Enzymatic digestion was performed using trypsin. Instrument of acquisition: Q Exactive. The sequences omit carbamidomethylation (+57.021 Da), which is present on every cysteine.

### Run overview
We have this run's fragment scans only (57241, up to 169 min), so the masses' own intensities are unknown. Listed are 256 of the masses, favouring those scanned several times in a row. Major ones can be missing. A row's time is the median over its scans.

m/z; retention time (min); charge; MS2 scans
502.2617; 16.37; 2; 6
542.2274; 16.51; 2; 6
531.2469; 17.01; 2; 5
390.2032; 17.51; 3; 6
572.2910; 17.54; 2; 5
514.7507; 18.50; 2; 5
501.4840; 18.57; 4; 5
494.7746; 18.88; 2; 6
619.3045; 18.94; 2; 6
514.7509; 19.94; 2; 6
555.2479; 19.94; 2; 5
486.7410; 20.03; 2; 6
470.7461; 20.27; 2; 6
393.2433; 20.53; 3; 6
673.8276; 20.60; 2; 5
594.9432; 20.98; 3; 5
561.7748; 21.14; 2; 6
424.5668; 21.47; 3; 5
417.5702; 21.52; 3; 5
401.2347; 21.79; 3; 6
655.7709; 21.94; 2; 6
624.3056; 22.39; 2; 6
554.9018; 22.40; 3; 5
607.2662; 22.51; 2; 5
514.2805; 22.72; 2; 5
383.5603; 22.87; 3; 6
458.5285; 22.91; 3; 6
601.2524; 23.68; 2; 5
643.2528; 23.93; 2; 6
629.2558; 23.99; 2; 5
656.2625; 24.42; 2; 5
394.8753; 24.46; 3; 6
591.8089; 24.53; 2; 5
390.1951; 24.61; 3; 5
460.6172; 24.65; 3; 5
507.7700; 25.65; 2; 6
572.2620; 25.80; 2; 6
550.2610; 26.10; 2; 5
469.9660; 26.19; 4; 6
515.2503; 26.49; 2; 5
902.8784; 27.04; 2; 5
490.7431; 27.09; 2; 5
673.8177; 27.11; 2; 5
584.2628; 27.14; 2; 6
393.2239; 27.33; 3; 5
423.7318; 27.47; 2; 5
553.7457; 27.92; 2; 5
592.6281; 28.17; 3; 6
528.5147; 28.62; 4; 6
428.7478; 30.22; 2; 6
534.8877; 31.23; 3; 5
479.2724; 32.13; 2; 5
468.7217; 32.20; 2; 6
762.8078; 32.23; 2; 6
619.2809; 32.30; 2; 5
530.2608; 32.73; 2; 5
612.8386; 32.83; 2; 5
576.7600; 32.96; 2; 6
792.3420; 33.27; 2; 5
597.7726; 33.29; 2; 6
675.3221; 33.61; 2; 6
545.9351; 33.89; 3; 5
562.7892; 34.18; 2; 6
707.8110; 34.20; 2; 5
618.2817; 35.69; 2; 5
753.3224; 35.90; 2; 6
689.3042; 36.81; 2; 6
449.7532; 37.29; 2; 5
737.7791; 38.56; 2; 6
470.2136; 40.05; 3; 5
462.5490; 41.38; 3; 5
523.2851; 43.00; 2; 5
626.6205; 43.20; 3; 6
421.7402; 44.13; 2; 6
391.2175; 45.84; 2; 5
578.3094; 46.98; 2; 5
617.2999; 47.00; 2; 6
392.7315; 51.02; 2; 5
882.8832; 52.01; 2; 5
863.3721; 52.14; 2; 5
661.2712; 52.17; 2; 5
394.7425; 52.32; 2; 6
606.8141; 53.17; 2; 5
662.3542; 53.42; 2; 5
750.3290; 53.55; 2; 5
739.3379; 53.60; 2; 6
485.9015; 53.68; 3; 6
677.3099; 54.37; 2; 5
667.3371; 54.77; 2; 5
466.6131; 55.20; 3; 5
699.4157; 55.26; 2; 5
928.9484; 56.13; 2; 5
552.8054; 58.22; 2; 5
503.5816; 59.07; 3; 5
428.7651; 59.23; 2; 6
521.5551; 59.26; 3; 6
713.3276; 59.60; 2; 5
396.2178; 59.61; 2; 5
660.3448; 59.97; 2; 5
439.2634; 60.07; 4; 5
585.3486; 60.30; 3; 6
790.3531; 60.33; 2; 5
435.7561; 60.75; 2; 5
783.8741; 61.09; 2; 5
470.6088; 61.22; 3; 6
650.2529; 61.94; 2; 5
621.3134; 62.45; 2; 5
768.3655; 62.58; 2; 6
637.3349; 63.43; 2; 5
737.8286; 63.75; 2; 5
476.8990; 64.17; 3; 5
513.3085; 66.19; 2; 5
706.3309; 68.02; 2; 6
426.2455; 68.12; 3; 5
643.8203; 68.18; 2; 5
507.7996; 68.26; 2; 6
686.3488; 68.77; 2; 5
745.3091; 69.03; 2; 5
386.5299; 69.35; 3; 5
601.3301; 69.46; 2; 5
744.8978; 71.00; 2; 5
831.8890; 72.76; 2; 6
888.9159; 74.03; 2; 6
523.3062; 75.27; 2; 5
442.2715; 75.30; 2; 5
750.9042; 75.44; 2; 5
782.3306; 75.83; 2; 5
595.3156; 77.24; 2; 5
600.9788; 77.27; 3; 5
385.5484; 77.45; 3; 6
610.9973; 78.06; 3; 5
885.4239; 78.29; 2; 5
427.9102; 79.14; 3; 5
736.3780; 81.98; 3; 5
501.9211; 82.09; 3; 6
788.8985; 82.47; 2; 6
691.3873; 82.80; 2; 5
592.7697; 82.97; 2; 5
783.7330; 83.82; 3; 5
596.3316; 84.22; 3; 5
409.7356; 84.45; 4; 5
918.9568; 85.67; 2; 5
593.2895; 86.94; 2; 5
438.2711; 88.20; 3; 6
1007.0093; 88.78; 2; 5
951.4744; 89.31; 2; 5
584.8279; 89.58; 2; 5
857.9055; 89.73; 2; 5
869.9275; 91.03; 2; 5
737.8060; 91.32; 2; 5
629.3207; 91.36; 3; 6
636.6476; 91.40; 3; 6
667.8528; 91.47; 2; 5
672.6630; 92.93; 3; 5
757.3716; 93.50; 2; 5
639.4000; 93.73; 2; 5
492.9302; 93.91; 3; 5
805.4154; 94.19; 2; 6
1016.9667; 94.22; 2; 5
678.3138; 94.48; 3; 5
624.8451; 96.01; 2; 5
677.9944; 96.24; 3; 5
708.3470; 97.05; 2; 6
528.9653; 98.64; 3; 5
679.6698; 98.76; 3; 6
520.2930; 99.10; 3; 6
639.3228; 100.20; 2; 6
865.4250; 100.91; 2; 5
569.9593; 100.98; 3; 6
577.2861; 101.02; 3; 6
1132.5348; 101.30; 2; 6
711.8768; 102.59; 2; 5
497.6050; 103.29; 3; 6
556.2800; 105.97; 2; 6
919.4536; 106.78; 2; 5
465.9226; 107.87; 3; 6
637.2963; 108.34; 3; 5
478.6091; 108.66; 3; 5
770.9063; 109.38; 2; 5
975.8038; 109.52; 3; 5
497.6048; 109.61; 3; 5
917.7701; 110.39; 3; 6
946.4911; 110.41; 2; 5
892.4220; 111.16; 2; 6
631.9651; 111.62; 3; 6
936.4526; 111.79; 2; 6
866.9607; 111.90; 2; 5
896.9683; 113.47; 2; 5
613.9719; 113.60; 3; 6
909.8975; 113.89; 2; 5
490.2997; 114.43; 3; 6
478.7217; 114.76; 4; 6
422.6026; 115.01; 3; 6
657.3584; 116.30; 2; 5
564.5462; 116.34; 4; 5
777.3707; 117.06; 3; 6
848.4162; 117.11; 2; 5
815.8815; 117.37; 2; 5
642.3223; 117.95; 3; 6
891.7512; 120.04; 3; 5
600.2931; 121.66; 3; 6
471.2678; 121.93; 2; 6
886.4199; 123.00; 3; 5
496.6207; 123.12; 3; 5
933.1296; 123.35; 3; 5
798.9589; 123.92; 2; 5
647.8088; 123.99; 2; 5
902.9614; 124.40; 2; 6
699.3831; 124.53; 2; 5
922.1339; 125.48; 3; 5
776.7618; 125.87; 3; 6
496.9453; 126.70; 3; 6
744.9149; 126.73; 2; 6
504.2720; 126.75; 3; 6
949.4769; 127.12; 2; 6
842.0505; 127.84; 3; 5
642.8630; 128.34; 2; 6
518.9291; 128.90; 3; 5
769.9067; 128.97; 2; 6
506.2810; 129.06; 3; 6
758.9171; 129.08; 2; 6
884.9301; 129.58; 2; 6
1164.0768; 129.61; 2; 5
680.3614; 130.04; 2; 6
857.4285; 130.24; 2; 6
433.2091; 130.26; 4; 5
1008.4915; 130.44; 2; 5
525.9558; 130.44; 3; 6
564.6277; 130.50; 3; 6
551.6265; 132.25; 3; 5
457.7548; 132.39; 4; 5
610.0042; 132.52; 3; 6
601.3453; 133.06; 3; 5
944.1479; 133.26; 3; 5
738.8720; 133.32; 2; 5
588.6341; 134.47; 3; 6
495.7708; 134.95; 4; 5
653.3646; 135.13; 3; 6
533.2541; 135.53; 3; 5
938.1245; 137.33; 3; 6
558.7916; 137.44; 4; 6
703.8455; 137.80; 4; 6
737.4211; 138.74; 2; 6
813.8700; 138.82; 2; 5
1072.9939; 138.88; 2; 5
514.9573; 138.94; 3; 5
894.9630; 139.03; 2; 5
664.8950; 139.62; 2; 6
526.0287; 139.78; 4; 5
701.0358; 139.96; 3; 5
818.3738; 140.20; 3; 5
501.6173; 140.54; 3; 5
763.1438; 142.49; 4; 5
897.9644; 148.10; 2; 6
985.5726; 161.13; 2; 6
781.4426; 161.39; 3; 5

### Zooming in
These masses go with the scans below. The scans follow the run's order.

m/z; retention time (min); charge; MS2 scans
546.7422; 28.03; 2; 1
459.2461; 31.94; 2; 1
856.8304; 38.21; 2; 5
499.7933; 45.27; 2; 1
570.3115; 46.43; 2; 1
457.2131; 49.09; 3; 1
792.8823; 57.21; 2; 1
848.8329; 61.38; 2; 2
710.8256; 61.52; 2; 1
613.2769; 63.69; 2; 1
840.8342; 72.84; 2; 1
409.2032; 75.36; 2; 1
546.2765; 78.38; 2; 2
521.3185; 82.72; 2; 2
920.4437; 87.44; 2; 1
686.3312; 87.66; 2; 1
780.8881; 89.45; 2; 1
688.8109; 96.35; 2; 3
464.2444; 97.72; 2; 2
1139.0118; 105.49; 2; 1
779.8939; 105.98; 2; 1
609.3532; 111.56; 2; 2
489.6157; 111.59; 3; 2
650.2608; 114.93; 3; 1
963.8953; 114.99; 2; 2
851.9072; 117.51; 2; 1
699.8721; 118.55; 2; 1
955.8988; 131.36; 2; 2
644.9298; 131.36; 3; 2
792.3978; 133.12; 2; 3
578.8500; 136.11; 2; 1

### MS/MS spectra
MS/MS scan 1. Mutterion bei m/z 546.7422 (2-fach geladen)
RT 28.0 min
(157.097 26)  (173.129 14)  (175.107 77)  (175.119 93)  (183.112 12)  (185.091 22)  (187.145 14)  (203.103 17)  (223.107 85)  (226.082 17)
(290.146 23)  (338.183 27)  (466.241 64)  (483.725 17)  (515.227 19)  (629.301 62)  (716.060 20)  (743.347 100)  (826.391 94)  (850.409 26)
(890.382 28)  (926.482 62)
Candidates, best first:
1) TTM[Oxidation]NYQYR (almost certain)
What each peak is:
m/z 175.107: a2
m/z 175.119: y1
m/z 185.091: b2-18
m/z 203.103: b2
m/z 338.183: y2
m/z 466.241: y3
m/z 629.301: y4
m/z 743.347: y5
m/z 890.382: y6

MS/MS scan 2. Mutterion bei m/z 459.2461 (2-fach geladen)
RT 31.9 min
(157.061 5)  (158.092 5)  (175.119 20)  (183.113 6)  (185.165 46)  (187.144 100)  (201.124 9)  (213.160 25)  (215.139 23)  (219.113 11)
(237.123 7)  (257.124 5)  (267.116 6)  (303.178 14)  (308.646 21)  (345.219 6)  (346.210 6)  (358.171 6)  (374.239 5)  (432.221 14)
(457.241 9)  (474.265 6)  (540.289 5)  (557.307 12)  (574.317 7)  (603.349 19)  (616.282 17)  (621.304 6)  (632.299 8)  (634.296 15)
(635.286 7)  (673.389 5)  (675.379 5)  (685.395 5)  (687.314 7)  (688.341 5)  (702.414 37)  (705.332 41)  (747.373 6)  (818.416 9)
Candidates, best first:
1) VLAW[Oxidation]EAGR (highly likely)
What each peak is:
m/z 158.092: y1-17
m/z 175.119: y1
m/z 185.165: a2
m/z 213.160: b2
m/z 303.178: y3
m/z 308.646: y5-18^2
m/z 432.221: y4
m/z 616.282: y5-18
m/z 634.296: y5
m/z 705.332: y6
m/z 818.416: y7

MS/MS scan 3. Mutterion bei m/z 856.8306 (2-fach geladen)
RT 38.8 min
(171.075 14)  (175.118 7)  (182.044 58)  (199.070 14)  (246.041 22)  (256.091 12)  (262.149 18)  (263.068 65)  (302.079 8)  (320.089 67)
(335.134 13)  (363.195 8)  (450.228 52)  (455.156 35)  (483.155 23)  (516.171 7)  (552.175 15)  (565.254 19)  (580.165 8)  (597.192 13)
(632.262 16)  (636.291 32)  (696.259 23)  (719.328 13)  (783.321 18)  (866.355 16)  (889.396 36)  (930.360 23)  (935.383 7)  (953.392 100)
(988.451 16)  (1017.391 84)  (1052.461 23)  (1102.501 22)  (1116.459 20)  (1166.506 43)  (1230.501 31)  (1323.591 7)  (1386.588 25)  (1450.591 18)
Candidates, best first:
1) DM[Oxidation]GYNVSMM[Dioxidation]ADSTSR (about even)
2) DM[Oxidation]GYNVSM[Dioxidation]MADSTSR (about even)
What each peak is for the first candidate:
m/z 175.118: y1
m/z 199.070: b2-64
m/z 256.091: b3-64
m/z 262.149: y2
m/z 263.068: b2
m/z 302.079: b3-18
m/z 320.089: b3
m/z 335.134: internal GYN
m/z 363.195: y3
m/z 450.228: y4
m/z 455.156: a4
m/z 483.155: b4
m/z 565.254: y5
m/z 580.165: b5-17
m/z 597.192: b5
m/z 632.262: b6-64
m/z 636.291: y6
m/z 696.259: b6
m/z 930.360: y8
m/z 1017.391: y9
m/z 1116.459: y10
m/z 1230.501: y11
m/z 1450.591: y13

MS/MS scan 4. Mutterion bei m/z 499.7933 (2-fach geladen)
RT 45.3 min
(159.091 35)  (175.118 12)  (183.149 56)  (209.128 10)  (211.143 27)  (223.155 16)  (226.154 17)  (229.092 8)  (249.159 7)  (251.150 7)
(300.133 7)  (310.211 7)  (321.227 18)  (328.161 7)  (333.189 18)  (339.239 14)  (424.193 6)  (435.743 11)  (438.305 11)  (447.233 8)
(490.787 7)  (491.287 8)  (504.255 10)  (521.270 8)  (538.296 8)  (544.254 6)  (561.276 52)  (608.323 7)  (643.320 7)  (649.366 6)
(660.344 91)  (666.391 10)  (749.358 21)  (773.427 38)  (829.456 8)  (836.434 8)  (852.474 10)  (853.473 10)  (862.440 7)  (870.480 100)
Candidates, best first:
1) KPIVGGNWK (almost certain)
What each peak is:
m/z 159.091: W immonium
m/z 209.128: b2-17
m/z 211.143: b4-17^2
m/z 226.154: b2
m/z 229.092: internal GGN
m/z 310.211: internal PIV
m/z 321.227: b3-18
m/z 328.161: internal VGGN
m/z 333.189: y2
m/z 339.239: b3
m/z 435.743: y8^2
m/z 438.305: b4
m/z 447.233: y3
m/z 490.787: prec-18^2
m/z 491.287: prec-18^2+i
m/z 504.255: y4
m/z 538.296: internal PIVGGN
m/z 544.254: y5-17
m/z 561.276: y5
m/z 643.320: y6-17
m/z 649.366: b7-17
m/z 660.344: y6
m/z 666.391: b7
m/z 773.427: y7
m/z 852.474: b8
m/z 853.473: b8+i
m/z 870.480: y8

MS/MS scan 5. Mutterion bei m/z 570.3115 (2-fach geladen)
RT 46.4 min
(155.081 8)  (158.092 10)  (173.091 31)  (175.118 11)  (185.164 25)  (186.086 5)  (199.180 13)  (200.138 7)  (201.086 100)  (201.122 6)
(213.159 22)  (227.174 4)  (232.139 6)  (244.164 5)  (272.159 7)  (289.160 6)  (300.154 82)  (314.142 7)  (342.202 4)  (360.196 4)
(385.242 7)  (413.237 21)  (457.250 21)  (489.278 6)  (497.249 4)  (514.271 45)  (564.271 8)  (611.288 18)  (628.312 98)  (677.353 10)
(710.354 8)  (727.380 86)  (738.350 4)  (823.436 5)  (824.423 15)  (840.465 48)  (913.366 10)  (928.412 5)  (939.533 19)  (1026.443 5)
Candidates, best first:
1) AEVLVNGPGAGR (almost certain)
What each peak is:
m/z 155.081: internal GP
m/z 158.092: y1-17
m/z 173.091: a2
m/z 175.118: y1
m/z 185.164: internal VL-28
m/z 186.086: internal GAG
m/z 201.086: b2
m/z 213.159: internal VL
m/z 232.139: y2
m/z 272.159: a3
m/z 300.154: b3
m/z 342.202: internal EVL
m/z 360.196: y4
m/z 385.242: a4
m/z 413.237: b4
m/z 457.250: y5
m/z 497.249: y6-17
m/z 514.271: y6
m/z 611.288: y7-17
m/z 628.312: y7
m/z 710.354: y8-17
m/z 727.380: y8
m/z 823.436: y9-17
m/z 840.465: y9
m/z 939.533: y10

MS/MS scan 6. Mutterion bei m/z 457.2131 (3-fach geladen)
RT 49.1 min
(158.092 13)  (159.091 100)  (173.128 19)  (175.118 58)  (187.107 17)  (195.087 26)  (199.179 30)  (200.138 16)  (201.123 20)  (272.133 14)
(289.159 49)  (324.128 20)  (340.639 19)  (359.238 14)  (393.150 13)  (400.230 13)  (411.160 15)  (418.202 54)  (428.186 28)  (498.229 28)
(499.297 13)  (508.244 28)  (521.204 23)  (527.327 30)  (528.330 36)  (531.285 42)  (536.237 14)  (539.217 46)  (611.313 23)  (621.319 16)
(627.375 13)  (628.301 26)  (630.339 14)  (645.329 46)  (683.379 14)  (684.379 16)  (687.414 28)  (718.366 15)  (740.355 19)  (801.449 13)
Candidates, best first:
1) HGESQWNIENR (almost certain)
What each peak is:
m/z 158.092: y1-17
m/z 159.091: W immonium
m/z 175.118: y1
m/z 195.087: b2
m/z 272.133: y2-17
m/z 289.159: y2
m/z 324.128: b3
m/z 393.150: b4-18
m/z 411.160: b4
m/z 418.202: y3
m/z 521.204: b5-18
m/z 531.285: y4
m/z 539.217: b5
m/z 628.301: y5-17
m/z 645.329: y5

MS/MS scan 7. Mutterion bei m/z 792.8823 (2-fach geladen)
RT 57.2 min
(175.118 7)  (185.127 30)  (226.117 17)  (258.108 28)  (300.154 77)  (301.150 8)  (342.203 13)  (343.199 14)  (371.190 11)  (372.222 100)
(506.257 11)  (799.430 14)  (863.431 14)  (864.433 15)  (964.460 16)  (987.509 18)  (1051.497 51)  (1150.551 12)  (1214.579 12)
Candidates, best first:
1) LADAYSTGSSLM[Oxidation]PQK (almost certain)
What each peak is:
m/z 185.127: b2
m/z 226.117: internal PQ
m/z 258.108: internal ADA
m/z 300.154: b3
m/z 343.199: a4
m/z 371.190: b4
m/z 372.222: y3
m/z 799.430: y8-64
m/z 863.431: y8
m/z 864.433: y8+i
m/z 964.460: y9
m/z 987.509: y10-64
m/z 1051.497: y10
m/z 1214.579: y11

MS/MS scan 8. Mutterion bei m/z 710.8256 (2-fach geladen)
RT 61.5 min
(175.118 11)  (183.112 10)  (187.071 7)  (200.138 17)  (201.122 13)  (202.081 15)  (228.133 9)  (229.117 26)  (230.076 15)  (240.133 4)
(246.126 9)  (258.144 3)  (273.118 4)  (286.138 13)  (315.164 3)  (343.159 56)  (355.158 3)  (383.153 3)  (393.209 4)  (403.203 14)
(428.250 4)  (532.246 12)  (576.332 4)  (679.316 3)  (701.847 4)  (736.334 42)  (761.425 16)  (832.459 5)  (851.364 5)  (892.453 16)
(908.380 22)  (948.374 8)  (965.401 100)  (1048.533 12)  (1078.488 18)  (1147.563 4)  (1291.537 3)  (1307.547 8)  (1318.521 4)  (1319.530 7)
Candidates, best first: unassigned

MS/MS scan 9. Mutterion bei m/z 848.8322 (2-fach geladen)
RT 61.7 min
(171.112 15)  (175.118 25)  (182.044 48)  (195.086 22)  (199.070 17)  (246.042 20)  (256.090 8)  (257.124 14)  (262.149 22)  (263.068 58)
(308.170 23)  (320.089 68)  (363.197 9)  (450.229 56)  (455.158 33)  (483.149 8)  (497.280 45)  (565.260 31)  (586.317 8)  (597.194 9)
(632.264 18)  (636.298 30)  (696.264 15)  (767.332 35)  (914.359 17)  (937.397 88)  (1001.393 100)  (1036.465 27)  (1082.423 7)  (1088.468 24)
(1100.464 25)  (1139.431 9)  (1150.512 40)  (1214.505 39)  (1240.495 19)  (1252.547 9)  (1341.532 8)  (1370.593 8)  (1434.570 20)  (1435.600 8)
Candidates, best first:
1) DM[Oxidation]GYNVSM[Oxidation]MADSTSR (highly likely)
What each peak is:
m/z 175.118: y1
m/z 199.070: b2-64
m/z 256.090: b3-64
m/z 262.149: y2
m/z 263.068: b2
m/z 320.089: b3
m/z 363.197: y3
m/z 450.229: y4
m/z 455.158: a4
m/z 483.149: b4
m/z 565.260: y5
m/z 597.194: b5
m/z 632.264: b6-64
m/z 636.298: y6
m/z 696.264: b6
m/z 767.332: y7
m/z 914.359: y8
m/z 937.397: y9-64
m/z 1001.393: y9
m/z 1036.465: y10-64
m/z 1100.464: y10
m/z 1150.512: y11-64
m/z 1214.505: y11
m/z 1370.593: y13-64

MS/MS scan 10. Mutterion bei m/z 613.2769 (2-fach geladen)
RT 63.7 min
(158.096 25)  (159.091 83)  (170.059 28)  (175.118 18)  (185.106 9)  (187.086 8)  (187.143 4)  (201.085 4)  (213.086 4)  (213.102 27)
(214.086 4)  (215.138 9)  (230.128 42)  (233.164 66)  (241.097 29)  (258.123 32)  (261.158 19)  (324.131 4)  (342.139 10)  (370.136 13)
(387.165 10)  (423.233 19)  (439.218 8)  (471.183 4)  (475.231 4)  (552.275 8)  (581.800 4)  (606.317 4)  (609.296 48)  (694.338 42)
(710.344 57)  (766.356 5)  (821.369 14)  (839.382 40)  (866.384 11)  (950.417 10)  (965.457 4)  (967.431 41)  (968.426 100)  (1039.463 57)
Candidates, best first:
1) WAEETGQ[Deamidated]TFR (almost certain)
What each peak is:
m/z 159.091: W immonium
m/z 175.118: y1
m/z 201.085: internal AE
m/z 230.128: a2
m/z 258.123: b2
m/z 387.165: b3
m/z 423.233: y3
m/z 552.275: y4
m/z 609.296: y5
m/z 710.344: y6
m/z 821.369: y7-18
m/z 839.382: y7
m/z 950.417: y8-18
m/z 968.426: y8
m/z 1039.463: y9

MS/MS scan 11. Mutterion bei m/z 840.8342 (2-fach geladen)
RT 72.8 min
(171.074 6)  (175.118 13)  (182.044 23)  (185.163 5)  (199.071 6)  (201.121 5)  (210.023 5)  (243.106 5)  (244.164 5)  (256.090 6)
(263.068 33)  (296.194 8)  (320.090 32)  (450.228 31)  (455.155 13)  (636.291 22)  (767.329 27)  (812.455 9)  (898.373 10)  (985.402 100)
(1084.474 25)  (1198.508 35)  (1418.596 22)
Relative to scan 9, this peptide measures about 16.00 Da lighter. Shared peaks include that scan's b2, b3, y1, y4, y6 and y7. Moved by the same mass: that scan's y8 to 898.373, y9 to 985.402, y10 to 1084.474, y11 to 1198.508.
Candidates, best first:
1) DM[Oxidation]GYNVSMMADSTSR (almost certain)
What each peak is:
m/z 175.118: y1
m/z 199.071: b2-64
m/z 256.090: b3-64
m/z 263.068: b2
m/z 320.090: b3
m/z 450.228: y4
m/z 636.291: y6
m/z 767.329: y7
m/z 898.373: y8
m/z 985.402: y9
m/z 1084.474: y10
m/z 1198.508: y11
m/z 1418.596: y13

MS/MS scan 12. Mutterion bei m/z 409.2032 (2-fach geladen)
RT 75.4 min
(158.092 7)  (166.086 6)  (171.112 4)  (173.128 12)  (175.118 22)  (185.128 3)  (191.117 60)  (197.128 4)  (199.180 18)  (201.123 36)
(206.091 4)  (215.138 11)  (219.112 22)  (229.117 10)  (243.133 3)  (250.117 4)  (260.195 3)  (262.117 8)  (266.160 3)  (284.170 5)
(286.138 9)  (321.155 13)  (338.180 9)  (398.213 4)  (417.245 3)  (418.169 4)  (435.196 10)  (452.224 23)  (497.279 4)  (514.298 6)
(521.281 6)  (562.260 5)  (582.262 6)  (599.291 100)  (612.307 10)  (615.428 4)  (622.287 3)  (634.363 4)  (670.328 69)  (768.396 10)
Candidates, best first: unidentified

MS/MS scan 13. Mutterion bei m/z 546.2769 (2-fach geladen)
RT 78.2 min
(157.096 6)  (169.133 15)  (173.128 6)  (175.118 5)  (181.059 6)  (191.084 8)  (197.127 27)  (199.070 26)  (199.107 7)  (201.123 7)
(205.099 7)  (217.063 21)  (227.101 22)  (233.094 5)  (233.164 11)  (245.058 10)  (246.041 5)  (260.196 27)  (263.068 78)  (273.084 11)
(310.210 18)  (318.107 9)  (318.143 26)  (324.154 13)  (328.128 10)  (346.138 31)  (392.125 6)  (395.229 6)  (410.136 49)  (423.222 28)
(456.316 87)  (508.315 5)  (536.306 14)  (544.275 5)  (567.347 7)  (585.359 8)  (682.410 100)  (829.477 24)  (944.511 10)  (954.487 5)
Candidates, best first:
1) M[Oxidation]DFPEPVIK (almost certain)
What each peak is:
m/z 169.133: internal PV-28
m/z 197.127: internal PV
m/z 199.070: b2-64
m/z 199.107: internal PE-28
m/z 227.101: internal PE
m/z 245.058: b2-18
m/z 260.196: y2
m/z 263.068: b2
m/z 310.210: internal PVI
m/z 324.154: internal PEP
m/z 346.138: b3-64
m/z 392.125: b3-18
m/z 410.136: b3
m/z 423.222: internal PEPV
m/z 456.316: y4
m/z 536.306: internal PEPVI
m/z 567.347: y5-18
m/z 585.359: y5
m/z 682.410: y6
m/z 829.477: y7
m/z 944.511: y8

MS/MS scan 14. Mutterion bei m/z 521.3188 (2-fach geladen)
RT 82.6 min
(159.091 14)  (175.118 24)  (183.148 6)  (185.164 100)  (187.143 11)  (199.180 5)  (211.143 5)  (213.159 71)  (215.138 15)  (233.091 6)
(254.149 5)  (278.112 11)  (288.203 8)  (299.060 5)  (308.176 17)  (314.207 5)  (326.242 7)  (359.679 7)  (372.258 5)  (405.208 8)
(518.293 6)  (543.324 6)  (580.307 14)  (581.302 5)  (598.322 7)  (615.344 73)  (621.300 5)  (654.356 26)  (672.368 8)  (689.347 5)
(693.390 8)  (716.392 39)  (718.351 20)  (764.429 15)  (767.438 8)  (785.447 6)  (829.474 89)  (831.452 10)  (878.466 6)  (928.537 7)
Candidates, best first:
1) LVITPLTER (almost certain)
What each peak is:
m/z 175.118: y1
m/z 183.148: internal PL-28
m/z 185.164: a2
m/z 187.143: internal IT-28
m/z 211.143: internal PL
m/z 213.159: b2
m/z 215.138: internal IT
m/z 308.176: y5^2
m/z 314.207: internal VIT
m/z 326.242: b3
m/z 405.208: y3
m/z 518.293: y4
m/z 598.322: y5-17
m/z 615.344: y5
m/z 716.392: y6
m/z 829.474: y7
m/z 928.537: y8

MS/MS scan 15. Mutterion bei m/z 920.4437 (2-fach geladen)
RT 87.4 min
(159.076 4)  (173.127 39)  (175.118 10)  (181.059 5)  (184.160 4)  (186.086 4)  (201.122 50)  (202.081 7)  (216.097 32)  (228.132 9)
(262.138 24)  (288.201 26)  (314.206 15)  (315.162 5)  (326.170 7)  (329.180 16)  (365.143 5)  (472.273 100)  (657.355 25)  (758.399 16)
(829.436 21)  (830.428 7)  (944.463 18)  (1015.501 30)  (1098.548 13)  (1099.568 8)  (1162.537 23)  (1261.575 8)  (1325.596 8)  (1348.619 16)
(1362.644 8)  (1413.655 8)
Candidates, best first:
1) SLLNSYM[Oxidation]ADATGQPLDK (almost certain)
What each peak is:
m/z 159.076: internal TG
m/z 173.127: a2
m/z 186.086: internal GQ
m/z 201.122: b2
m/z 202.081: internal NS
m/z 228.132: internal LN
m/z 262.138: y2
m/z 314.206: b3
m/z 315.162: internal LNS
m/z 326.170: internal PLD
m/z 365.143: internal NSY
m/z 472.273: y4
m/z 657.355: y6
m/z 758.399: y7
m/z 829.436: y8
m/z 944.463: y9
m/z 1015.501: y10
m/z 1162.537: y11
m/z 1325.596: y12

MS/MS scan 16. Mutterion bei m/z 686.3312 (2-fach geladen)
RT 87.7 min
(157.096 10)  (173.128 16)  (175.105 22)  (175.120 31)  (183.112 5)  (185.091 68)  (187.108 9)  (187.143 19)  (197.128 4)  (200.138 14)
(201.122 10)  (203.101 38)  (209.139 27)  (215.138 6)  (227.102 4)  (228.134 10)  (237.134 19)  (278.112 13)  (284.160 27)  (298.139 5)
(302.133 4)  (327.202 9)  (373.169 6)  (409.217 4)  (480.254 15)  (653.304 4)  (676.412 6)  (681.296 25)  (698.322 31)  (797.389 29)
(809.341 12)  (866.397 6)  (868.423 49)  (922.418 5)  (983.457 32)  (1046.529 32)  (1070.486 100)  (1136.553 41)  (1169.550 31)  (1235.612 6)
Candidates, best first:
1) TTVSDAVW[Dioxidation]AAYR (highly likely)
What each peak is:
m/z 173.128: internal TV-28
m/z 175.105: a2
m/z 175.120: y1
m/z 183.112: internal TV-18
m/z 185.091: b2-18
m/z 187.108: internal VS
m/z 201.122: internal TV
m/z 203.101: b2
m/z 284.160: b3-18
m/z 302.133: internal VSD
m/z 373.169: internal VSDA
m/z 409.217: y3
m/z 480.254: y4
m/z 681.296: y5-17
m/z 698.322: y5
m/z 797.389: y6
m/z 868.423: y7
m/z 983.457: y8
m/z 1070.486: y9
m/z 1169.550: y10

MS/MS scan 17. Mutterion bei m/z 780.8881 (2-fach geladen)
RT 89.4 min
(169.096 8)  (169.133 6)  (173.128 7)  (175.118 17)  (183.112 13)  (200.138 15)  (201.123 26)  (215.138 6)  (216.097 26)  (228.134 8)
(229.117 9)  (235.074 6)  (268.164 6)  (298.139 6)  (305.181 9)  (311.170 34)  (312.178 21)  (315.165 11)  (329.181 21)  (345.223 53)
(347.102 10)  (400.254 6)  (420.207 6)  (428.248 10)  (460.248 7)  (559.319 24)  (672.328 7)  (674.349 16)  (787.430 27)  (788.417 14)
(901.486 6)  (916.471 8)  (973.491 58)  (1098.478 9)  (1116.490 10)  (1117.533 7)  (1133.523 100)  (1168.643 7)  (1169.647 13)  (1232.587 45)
Candidates, best first:
1) ISQVCGELDVDGLR (almost certain)
What each peak is:
m/z 173.128: a2
m/z 175.118: y1
m/z 183.112: b2-18
m/z 200.138: internal QV-28
m/z 201.123: b2
m/z 216.097: internal SQ
m/z 228.134: internal QV
m/z 229.117: internal LD
m/z 311.170: b3-18
m/z 315.165: internal SQV
m/z 329.181: b3
m/z 345.223: y3
m/z 347.102: internal CGE
m/z 400.254: a4
m/z 428.248: b4
m/z 460.248: y4
m/z 559.319: y5
m/z 674.349: y6
m/z 787.430: y7
m/z 916.471: y8
m/z 973.491: y9
m/z 1116.490: y10-17
m/z 1133.523: y10
m/z 1232.587: y11

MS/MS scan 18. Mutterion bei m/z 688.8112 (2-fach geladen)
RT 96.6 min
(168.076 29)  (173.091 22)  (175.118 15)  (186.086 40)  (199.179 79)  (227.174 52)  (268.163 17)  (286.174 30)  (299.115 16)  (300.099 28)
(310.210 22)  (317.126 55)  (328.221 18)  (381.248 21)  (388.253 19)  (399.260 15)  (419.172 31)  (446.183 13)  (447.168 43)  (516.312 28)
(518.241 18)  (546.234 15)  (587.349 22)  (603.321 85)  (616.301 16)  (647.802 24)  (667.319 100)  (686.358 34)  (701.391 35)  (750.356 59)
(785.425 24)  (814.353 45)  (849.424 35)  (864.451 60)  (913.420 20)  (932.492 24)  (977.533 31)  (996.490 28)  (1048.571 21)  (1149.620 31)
Candidates, best first:
1) QGMFVM[Oxidation]PFM[Oxidation]TR (almost certain)
What each peak is:
m/z 168.076: b2-18
m/z 175.118: y1
m/z 186.086: b2
m/z 299.115: b3-18
m/z 300.099: b3-17
m/z 317.126: b3
m/z 446.183: b4-18
m/z 447.168: b4-17
m/z 546.234: b5-17
m/z 603.321: y5-64
m/z 667.319: y5
m/z 750.356: y6-64
m/z 814.353: y6
m/z 849.424: y7-64
m/z 913.420: y7
m/z 996.490: y8-64

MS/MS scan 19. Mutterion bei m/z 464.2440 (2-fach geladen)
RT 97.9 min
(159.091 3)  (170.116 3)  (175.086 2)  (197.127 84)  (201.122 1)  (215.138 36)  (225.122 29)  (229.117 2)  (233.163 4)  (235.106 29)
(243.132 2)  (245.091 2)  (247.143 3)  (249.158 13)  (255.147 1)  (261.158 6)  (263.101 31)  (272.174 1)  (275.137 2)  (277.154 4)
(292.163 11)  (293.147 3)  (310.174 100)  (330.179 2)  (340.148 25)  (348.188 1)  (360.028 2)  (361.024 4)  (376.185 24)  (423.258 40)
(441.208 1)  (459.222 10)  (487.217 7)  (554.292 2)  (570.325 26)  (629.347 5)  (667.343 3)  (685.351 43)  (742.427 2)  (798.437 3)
Candidates, best first: no peptide assigned

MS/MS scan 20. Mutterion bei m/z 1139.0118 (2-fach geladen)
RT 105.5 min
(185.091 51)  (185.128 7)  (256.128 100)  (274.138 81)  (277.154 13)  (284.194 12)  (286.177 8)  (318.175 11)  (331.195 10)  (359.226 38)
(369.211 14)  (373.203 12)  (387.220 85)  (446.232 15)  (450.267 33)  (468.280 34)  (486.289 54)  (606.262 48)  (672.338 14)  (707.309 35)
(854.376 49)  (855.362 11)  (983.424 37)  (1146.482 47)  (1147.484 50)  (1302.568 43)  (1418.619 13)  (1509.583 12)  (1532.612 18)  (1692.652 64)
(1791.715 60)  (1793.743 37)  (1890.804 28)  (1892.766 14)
Candidates, best first: unidentified

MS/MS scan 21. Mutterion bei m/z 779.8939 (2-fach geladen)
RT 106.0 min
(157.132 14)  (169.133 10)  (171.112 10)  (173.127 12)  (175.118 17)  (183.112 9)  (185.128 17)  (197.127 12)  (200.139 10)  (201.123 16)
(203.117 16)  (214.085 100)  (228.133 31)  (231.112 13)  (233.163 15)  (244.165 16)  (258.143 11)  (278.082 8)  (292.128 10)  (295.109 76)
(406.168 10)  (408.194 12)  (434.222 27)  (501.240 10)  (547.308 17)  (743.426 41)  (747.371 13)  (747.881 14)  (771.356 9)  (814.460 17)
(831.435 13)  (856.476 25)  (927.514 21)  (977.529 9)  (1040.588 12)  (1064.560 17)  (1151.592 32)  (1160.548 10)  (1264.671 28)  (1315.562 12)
Candidates, best first:
1) FM[Oxidation]LSSYAPVISAEK (almost certain)
What each peak is:
m/z 231.112: b2-64
m/z 258.143: y2-18
m/z 295.109: b2
m/z 408.194: b3
m/z 434.222: y4
m/z 547.308: y5
m/z 743.426: y7
m/z 814.460: y8
m/z 977.529: y9
m/z 1064.560: y10
m/z 1151.592: y11
m/z 1264.671: y12

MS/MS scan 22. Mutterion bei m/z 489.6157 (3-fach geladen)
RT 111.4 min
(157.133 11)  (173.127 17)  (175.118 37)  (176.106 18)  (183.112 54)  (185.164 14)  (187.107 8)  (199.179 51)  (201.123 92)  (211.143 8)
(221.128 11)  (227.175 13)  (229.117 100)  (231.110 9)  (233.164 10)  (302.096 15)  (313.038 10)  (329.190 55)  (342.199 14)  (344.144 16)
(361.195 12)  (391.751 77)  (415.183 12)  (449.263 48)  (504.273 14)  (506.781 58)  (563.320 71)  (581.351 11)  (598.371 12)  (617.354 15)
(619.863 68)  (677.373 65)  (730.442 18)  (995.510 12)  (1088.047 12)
Candidates, best first:
1) IDLIDDALLRPGR (about even)
2) LDILDDALIRPGR (about even)
What each peak is for the first candidate:
m/z 175.118: y1
m/z 199.179: internal LI-28
m/z 201.123: a2
m/z 227.175: internal LI
m/z 229.117: b2
m/z 302.096: internal DDA
m/z 329.190: y3
m/z 342.199: b3
m/z 344.144: internal IDD
m/z 391.751: y7^2
m/z 415.183: internal IDDA
m/z 449.263: y8^2
m/z 506.781: y9^2
m/z 563.320: y10^2
m/z 581.351: y5-17
m/z 598.371: y5
m/z 619.863: y11^2
m/z 677.373: y12^2
m/z 995.510: y9-17

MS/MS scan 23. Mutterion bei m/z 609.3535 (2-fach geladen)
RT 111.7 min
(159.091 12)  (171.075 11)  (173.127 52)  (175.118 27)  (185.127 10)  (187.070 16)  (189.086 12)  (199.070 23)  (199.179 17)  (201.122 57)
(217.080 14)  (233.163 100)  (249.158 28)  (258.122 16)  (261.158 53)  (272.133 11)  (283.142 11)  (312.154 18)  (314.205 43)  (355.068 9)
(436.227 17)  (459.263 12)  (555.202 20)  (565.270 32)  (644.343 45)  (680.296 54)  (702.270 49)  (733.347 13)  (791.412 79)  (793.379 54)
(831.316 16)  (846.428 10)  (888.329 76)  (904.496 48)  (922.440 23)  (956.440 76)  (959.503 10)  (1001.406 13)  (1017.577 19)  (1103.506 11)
Candidates, best first:
1) SLIIFGQGLNR (almost certain)
What each peak is:
m/z 173.127: a2
m/z 175.118: y1
m/z 201.122: b2
m/z 272.133: y2-17
m/z 314.205: b3
m/z 459.263: y4
m/z 644.343: y6
m/z 791.412: y7
m/z 904.496: y8
m/z 1017.577: y9

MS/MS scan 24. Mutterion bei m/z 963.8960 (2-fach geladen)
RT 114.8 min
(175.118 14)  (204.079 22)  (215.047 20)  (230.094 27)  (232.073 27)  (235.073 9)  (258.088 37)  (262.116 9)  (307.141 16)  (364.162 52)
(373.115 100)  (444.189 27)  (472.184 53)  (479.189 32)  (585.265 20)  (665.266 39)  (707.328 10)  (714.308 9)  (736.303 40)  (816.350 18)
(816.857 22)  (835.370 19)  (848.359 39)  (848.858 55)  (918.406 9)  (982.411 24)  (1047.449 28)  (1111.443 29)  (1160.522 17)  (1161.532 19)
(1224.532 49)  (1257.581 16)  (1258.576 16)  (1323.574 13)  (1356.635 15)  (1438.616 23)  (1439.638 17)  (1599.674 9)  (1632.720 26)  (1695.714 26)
Candidates, best first:
1) ACPCDVLEM[Oxidation]VAWDGCK (almost certain)
What each peak is:
m/z 204.079: a2
m/z 230.094: internal CP-28
m/z 232.073: b2
m/z 258.088: internal CP
m/z 307.141: y2
m/z 364.162: y3
m/z 373.115: internal PCD
m/z 472.184: internal PCDV
m/z 479.189: y4
m/z 585.265: internal PCDVL
m/z 665.266: y5
m/z 714.308: internal PCDVLE
m/z 736.303: y6
m/z 835.370: y7
m/z 848.359: y14^2
m/z 848.858: y14^2+i
m/z 918.406: y8-64
m/z 982.411: y8
m/z 1047.449: y9-64
m/z 1111.443: y9
m/z 1224.532: y10
m/z 1438.616: y12
m/z 1695.714: y14

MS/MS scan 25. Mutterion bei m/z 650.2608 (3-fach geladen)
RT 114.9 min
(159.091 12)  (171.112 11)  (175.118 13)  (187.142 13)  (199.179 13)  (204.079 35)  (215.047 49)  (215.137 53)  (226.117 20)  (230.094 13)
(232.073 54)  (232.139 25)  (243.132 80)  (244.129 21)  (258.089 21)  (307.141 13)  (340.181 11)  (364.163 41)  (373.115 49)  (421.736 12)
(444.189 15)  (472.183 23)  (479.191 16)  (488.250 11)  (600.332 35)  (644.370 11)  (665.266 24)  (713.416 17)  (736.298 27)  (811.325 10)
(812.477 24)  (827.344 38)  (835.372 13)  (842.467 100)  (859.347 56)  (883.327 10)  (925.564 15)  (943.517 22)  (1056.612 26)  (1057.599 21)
Candidates, best first:
1) ACPCDVLEM[Oxidation]VAWDGCK and a sodium ion in place of a proton (+21.982 Da), position not fixed by the fragments (about even)
What each peak is:
m/z 159.091: W immonium
m/z 204.079: a2
m/z 232.073: b2
m/z 307.141: y2
m/z 364.163: y3
m/z 373.115: internal PCD
m/z 472.183: internal PCDV
m/z 479.191: y4
m/z 665.266: y5
m/z 736.298: y6
m/z 827.344: y14-64^2
m/z 835.372: y7
m/z 859.347: y14^2

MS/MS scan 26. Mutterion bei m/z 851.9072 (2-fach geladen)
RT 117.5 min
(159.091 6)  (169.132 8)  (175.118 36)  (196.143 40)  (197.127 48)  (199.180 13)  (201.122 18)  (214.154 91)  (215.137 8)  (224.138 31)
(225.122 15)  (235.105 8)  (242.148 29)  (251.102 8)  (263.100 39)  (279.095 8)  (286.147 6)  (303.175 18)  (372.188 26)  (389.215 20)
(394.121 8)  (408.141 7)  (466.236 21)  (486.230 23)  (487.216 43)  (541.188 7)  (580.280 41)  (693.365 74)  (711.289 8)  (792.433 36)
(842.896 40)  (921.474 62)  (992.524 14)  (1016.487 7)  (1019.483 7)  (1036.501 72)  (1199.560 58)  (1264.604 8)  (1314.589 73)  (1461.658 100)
Candidates, best first:
1) QLFDYDEVLNYQR (almost certain)
What each peak is:
m/z 175.118: y1
m/z 214.154: a2
m/z 224.138: b2-18
m/z 225.122: b2-17
m/z 235.105: internal FD-28
m/z 242.148: b2
m/z 251.102: internal DY-28
m/z 263.100: internal FD
m/z 279.095: internal DY
m/z 286.147: y2-17
m/z 303.175: y2
m/z 372.188: b3-17
m/z 389.215: b3
m/z 394.121: internal DYD
m/z 408.141: internal YDE
m/z 466.236: y3
m/z 486.230: b4-18
m/z 487.216: b4-17
m/z 541.188: internal FDYD
m/z 580.280: y4
m/z 693.365: y5
m/z 792.433: y6
m/z 842.896: prec-18^2
m/z 921.474: y7
m/z 1019.483: y8-17
m/z 1036.501: y8
m/z 1199.560: y9
m/z 1314.589: y10
m/z 1461.658: y11

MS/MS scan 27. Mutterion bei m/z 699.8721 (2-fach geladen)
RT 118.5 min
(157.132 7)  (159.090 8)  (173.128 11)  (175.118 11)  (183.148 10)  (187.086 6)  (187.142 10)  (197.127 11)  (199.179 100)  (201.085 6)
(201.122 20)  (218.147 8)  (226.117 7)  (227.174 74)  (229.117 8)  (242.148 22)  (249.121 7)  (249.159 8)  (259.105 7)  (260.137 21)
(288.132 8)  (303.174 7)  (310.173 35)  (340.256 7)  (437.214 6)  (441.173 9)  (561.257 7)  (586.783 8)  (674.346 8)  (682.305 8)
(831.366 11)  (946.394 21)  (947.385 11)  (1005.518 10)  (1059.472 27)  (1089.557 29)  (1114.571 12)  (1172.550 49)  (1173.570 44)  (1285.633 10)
Candidates, best first:
1) IILLDCPLEYK and a sodium ion in place of a proton (+21.982 Da), position not fixed by the fragments (about even)
2) ILLLDCPLEYK with a sodium ion in place of a proton (+21.982 Da) (unlocalised) (about even)
What each peak is for the first candidate:
m/z 199.179: a2
m/z 201.122: internal LD-28
m/z 227.174: b2
m/z 229.117: internal LD
m/z 310.173: y2
m/z 340.256: b3
m/z 586.783: y9^2
m/z 831.366: y6
m/z 946.394: y7
m/z 1059.472: y8
m/z 1089.557: b9
m/z 1172.550: y9
m/z 1285.633: y10

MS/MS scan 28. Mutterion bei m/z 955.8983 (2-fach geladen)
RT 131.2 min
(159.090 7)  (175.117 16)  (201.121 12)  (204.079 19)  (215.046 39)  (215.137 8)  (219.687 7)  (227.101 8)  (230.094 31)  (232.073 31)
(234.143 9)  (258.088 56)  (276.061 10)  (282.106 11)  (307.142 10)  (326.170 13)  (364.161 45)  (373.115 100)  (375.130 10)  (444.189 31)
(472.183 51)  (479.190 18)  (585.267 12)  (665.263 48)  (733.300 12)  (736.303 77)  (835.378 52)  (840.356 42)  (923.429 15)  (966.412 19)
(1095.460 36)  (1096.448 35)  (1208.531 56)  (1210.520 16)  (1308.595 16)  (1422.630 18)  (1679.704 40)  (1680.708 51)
Relative to scan 24, this peptide measures about 16.00 Da lighter. Shared peaks include scan 24's b2, y2, y3, y4, y5, y6 and y7. Shifted by that mass: scan 24's y8 to 966.412, y9 to 1095.460, y10 to 1208.531, y12 to 1422.630, y14 to 1679.704.
Candidates, best first:
1) ACPCDVLEMVAWDGCK (almost certain)
What each peak is:
m/z 159.090: W immonium
m/z 204.079: a2
m/z 230.094: internal CP-28
m/z 232.073: b2
m/z 258.088: internal CP
m/z 276.061: internal CD
m/z 307.142: y2
m/z 364.161: y3
m/z 373.115: internal PCD
m/z 375.130: internal CDV
m/z 472.183: internal PCDV
m/z 479.190: y4
m/z 585.267: internal PCDVL
m/z 665.263: y5
m/z 736.303: y6
m/z 835.378: y7
m/z 840.356: y14^2
m/z 966.412: y8
m/z 1095.460: y9
m/z 1208.531: y10
m/z 1422.630: y12
m/z 1679.704: y14
m/z 1680.708: y14+i

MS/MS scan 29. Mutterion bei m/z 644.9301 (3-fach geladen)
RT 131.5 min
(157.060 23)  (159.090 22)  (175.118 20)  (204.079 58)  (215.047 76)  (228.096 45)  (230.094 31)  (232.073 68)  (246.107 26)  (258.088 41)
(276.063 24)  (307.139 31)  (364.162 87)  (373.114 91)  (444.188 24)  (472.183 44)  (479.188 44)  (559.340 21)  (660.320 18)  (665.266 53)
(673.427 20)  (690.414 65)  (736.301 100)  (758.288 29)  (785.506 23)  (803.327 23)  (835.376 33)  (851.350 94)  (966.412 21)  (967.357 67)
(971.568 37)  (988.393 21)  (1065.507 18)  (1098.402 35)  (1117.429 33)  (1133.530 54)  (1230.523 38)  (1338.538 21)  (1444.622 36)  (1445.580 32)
Relative to scan 28, this peptide measures about 21.99 Da heavier. The peaks in common include scan 28's b2, y2, y3, y4, y5, y6, y7 and y8. Shifted by that mass, divided by the ion's charge: scan 28's y9 to 1117.429, y10 to 1230.523, y12 to 1444.622, y14^2 to 851.350.
Candidates, best first:
1) ACPCDVLEMVAWDGCK + a sodium ion in place of a proton (+21.982 Da) (site open) (highly likely)
What each peak is:
m/z 159.090: W immonium
m/z 204.079: a2
m/z 230.094: internal CP-28
m/z 232.073: b2
m/z 258.088: internal CP
m/z 276.063: internal CD
m/z 307.139: y2
m/z 364.162: y3
m/z 373.114: internal PCD
m/z 472.183: internal PCDV
m/z 479.188: y4
m/z 665.266: y5
m/z 736.301: y6
m/z 835.376: y7
m/z 851.350: y14^2
m/z 966.412: y8
m/z 967.357: b8
m/z 1098.402: b9
m/z 1117.429: y9
m/z 1230.523: y10
m/z 1444.622: y12

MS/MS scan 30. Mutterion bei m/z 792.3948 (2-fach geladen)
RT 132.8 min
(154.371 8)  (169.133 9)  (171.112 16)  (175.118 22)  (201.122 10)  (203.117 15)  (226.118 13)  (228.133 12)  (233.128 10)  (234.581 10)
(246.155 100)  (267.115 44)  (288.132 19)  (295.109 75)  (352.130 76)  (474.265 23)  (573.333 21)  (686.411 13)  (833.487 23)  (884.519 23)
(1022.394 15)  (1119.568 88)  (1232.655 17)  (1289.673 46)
Candidates, best first:
1) M[Oxidation]FGLGNDFIVIDAR (almost certain)
What each peak is:
m/z 171.112: internal GL
m/z 175.118: y1
m/z 228.133: internal GLG
m/z 246.155: y2
m/z 267.115: a2
m/z 288.132: b3-64
m/z 295.109: b2
m/z 352.130: b3
m/z 474.265: y4
m/z 573.333: y5
m/z 686.411: y6
m/z 833.487: y7
m/z 1119.568: y10
m/z 1232.655: y11
m/z 1289.673: y12

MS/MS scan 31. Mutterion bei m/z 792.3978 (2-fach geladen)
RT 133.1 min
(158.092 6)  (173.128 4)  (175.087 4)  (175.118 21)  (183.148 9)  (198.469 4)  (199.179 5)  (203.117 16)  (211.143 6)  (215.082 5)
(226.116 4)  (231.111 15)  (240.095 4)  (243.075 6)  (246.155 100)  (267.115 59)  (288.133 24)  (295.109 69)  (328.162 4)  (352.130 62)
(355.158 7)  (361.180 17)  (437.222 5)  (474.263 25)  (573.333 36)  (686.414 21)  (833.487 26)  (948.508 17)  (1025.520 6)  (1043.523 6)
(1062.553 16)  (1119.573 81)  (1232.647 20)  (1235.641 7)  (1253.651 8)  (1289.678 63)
The same precursor as scan 30 and at about the same time. Recurring here: scan 30's y2, y4, y5, y6, y7, y10, y11 and y12.
Candidates, best first:
1) M[Oxidation]FGLGNDFIVIDAR (almost certain)
What each peak is:
m/z 158.092: y1-17
m/z 175.118: y1
m/z 231.111: b2-64
m/z 246.155: y2
m/z 267.115: a2
m/z 288.133: b3-64
m/z 295.109: b2
m/z 352.130: b3
m/z 361.180: y3
m/z 474.263: y4
m/z 573.333: y5
m/z 686.414: y6
m/z 833.487: y7
m/z 948.508: y8
m/z 1062.553: y9
m/z 1119.573: y10
m/z 1232.647: y11
m/z 1289.678: y12

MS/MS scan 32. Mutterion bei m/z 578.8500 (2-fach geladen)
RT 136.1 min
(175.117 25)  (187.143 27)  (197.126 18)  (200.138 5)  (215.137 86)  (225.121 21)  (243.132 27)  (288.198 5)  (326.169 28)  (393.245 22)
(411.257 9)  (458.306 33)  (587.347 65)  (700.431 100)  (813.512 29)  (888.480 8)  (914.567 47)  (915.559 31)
Candidates, best first:
1) ELTILEAVIR (almost certain)
What each peak is:
m/z 175.117: y1
m/z 215.137: a2
m/z 225.121: b2-18
m/z 243.132: b2
m/z 288.198: y2
m/z 326.169: b3-18
m/z 458.306: y4
m/z 587.347: y5
m/z 700.431: y6
m/z 813.512: y7
m/z 914.567: y8

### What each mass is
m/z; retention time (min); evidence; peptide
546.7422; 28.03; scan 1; TTM[Oxidation]NYQYR
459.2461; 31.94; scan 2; VLAW[Oxidation]EAGR
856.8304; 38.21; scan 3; DM[Oxidation]GYNVSMM[Dioxidation]ADSTSR (site uncertain)
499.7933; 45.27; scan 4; KPIVGGNWK
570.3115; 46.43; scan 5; AEVLVNGPGAGR
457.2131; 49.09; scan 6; HGESQWNIENR
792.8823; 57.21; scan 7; LADAYSTGSSLM[Oxidation]PQK
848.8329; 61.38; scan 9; DM[Oxidation]GYNVSM[Oxidation]MADSTSR
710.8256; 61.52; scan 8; unknown
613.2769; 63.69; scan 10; WAEETGQ[Deamidated]TFR
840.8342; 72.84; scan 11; DM[Oxidation]GYNVSMMADSTSR
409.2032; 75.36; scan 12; unknown
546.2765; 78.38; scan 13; M[Oxidation]DFPEPVIK
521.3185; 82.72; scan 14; LVITPLTER
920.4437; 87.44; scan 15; SLLNSYM[Oxidation]ADATGQPLDK
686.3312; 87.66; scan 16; TTVSDAVW[Dioxidation]AAYR
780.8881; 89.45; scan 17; ISQVCGELDVDGLR
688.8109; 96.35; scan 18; QGMFVM[Oxidation]PFM[Oxidation]TR
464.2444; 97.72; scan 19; unknown
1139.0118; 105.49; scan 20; unknown
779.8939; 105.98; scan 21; FM[Oxidation]LSSYAPVISAEK
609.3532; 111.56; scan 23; SLIIFGQGLNR
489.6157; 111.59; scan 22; IDLIDDALLRPGR (I or L uncertain)
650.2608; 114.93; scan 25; ACPCDVLEM[Oxidation]VAWDGCK, carrying a sodium ion in place of a proton (+21.982 Da) at an undetermined site (only a guess)
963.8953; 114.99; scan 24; ACPCDVLEM[Oxidation]VAWDGCK
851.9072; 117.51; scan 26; QLFDYDEVLNYQR
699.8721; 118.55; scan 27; IILLDCPLEYK with a sodium ion in place of a proton (+21.982 Da) (unlocalised) (I or L uncertain)
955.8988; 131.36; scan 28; ACPCDVLEMVAWDGCK
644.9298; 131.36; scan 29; ACPCDVLEMVAWDGCK with a sodium ion in place of a proton (+21.982 Da) (unlocalised)
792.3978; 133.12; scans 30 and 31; M[Oxidation]FGLGNDFIVIDAR
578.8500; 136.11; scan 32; ELTILEAVIR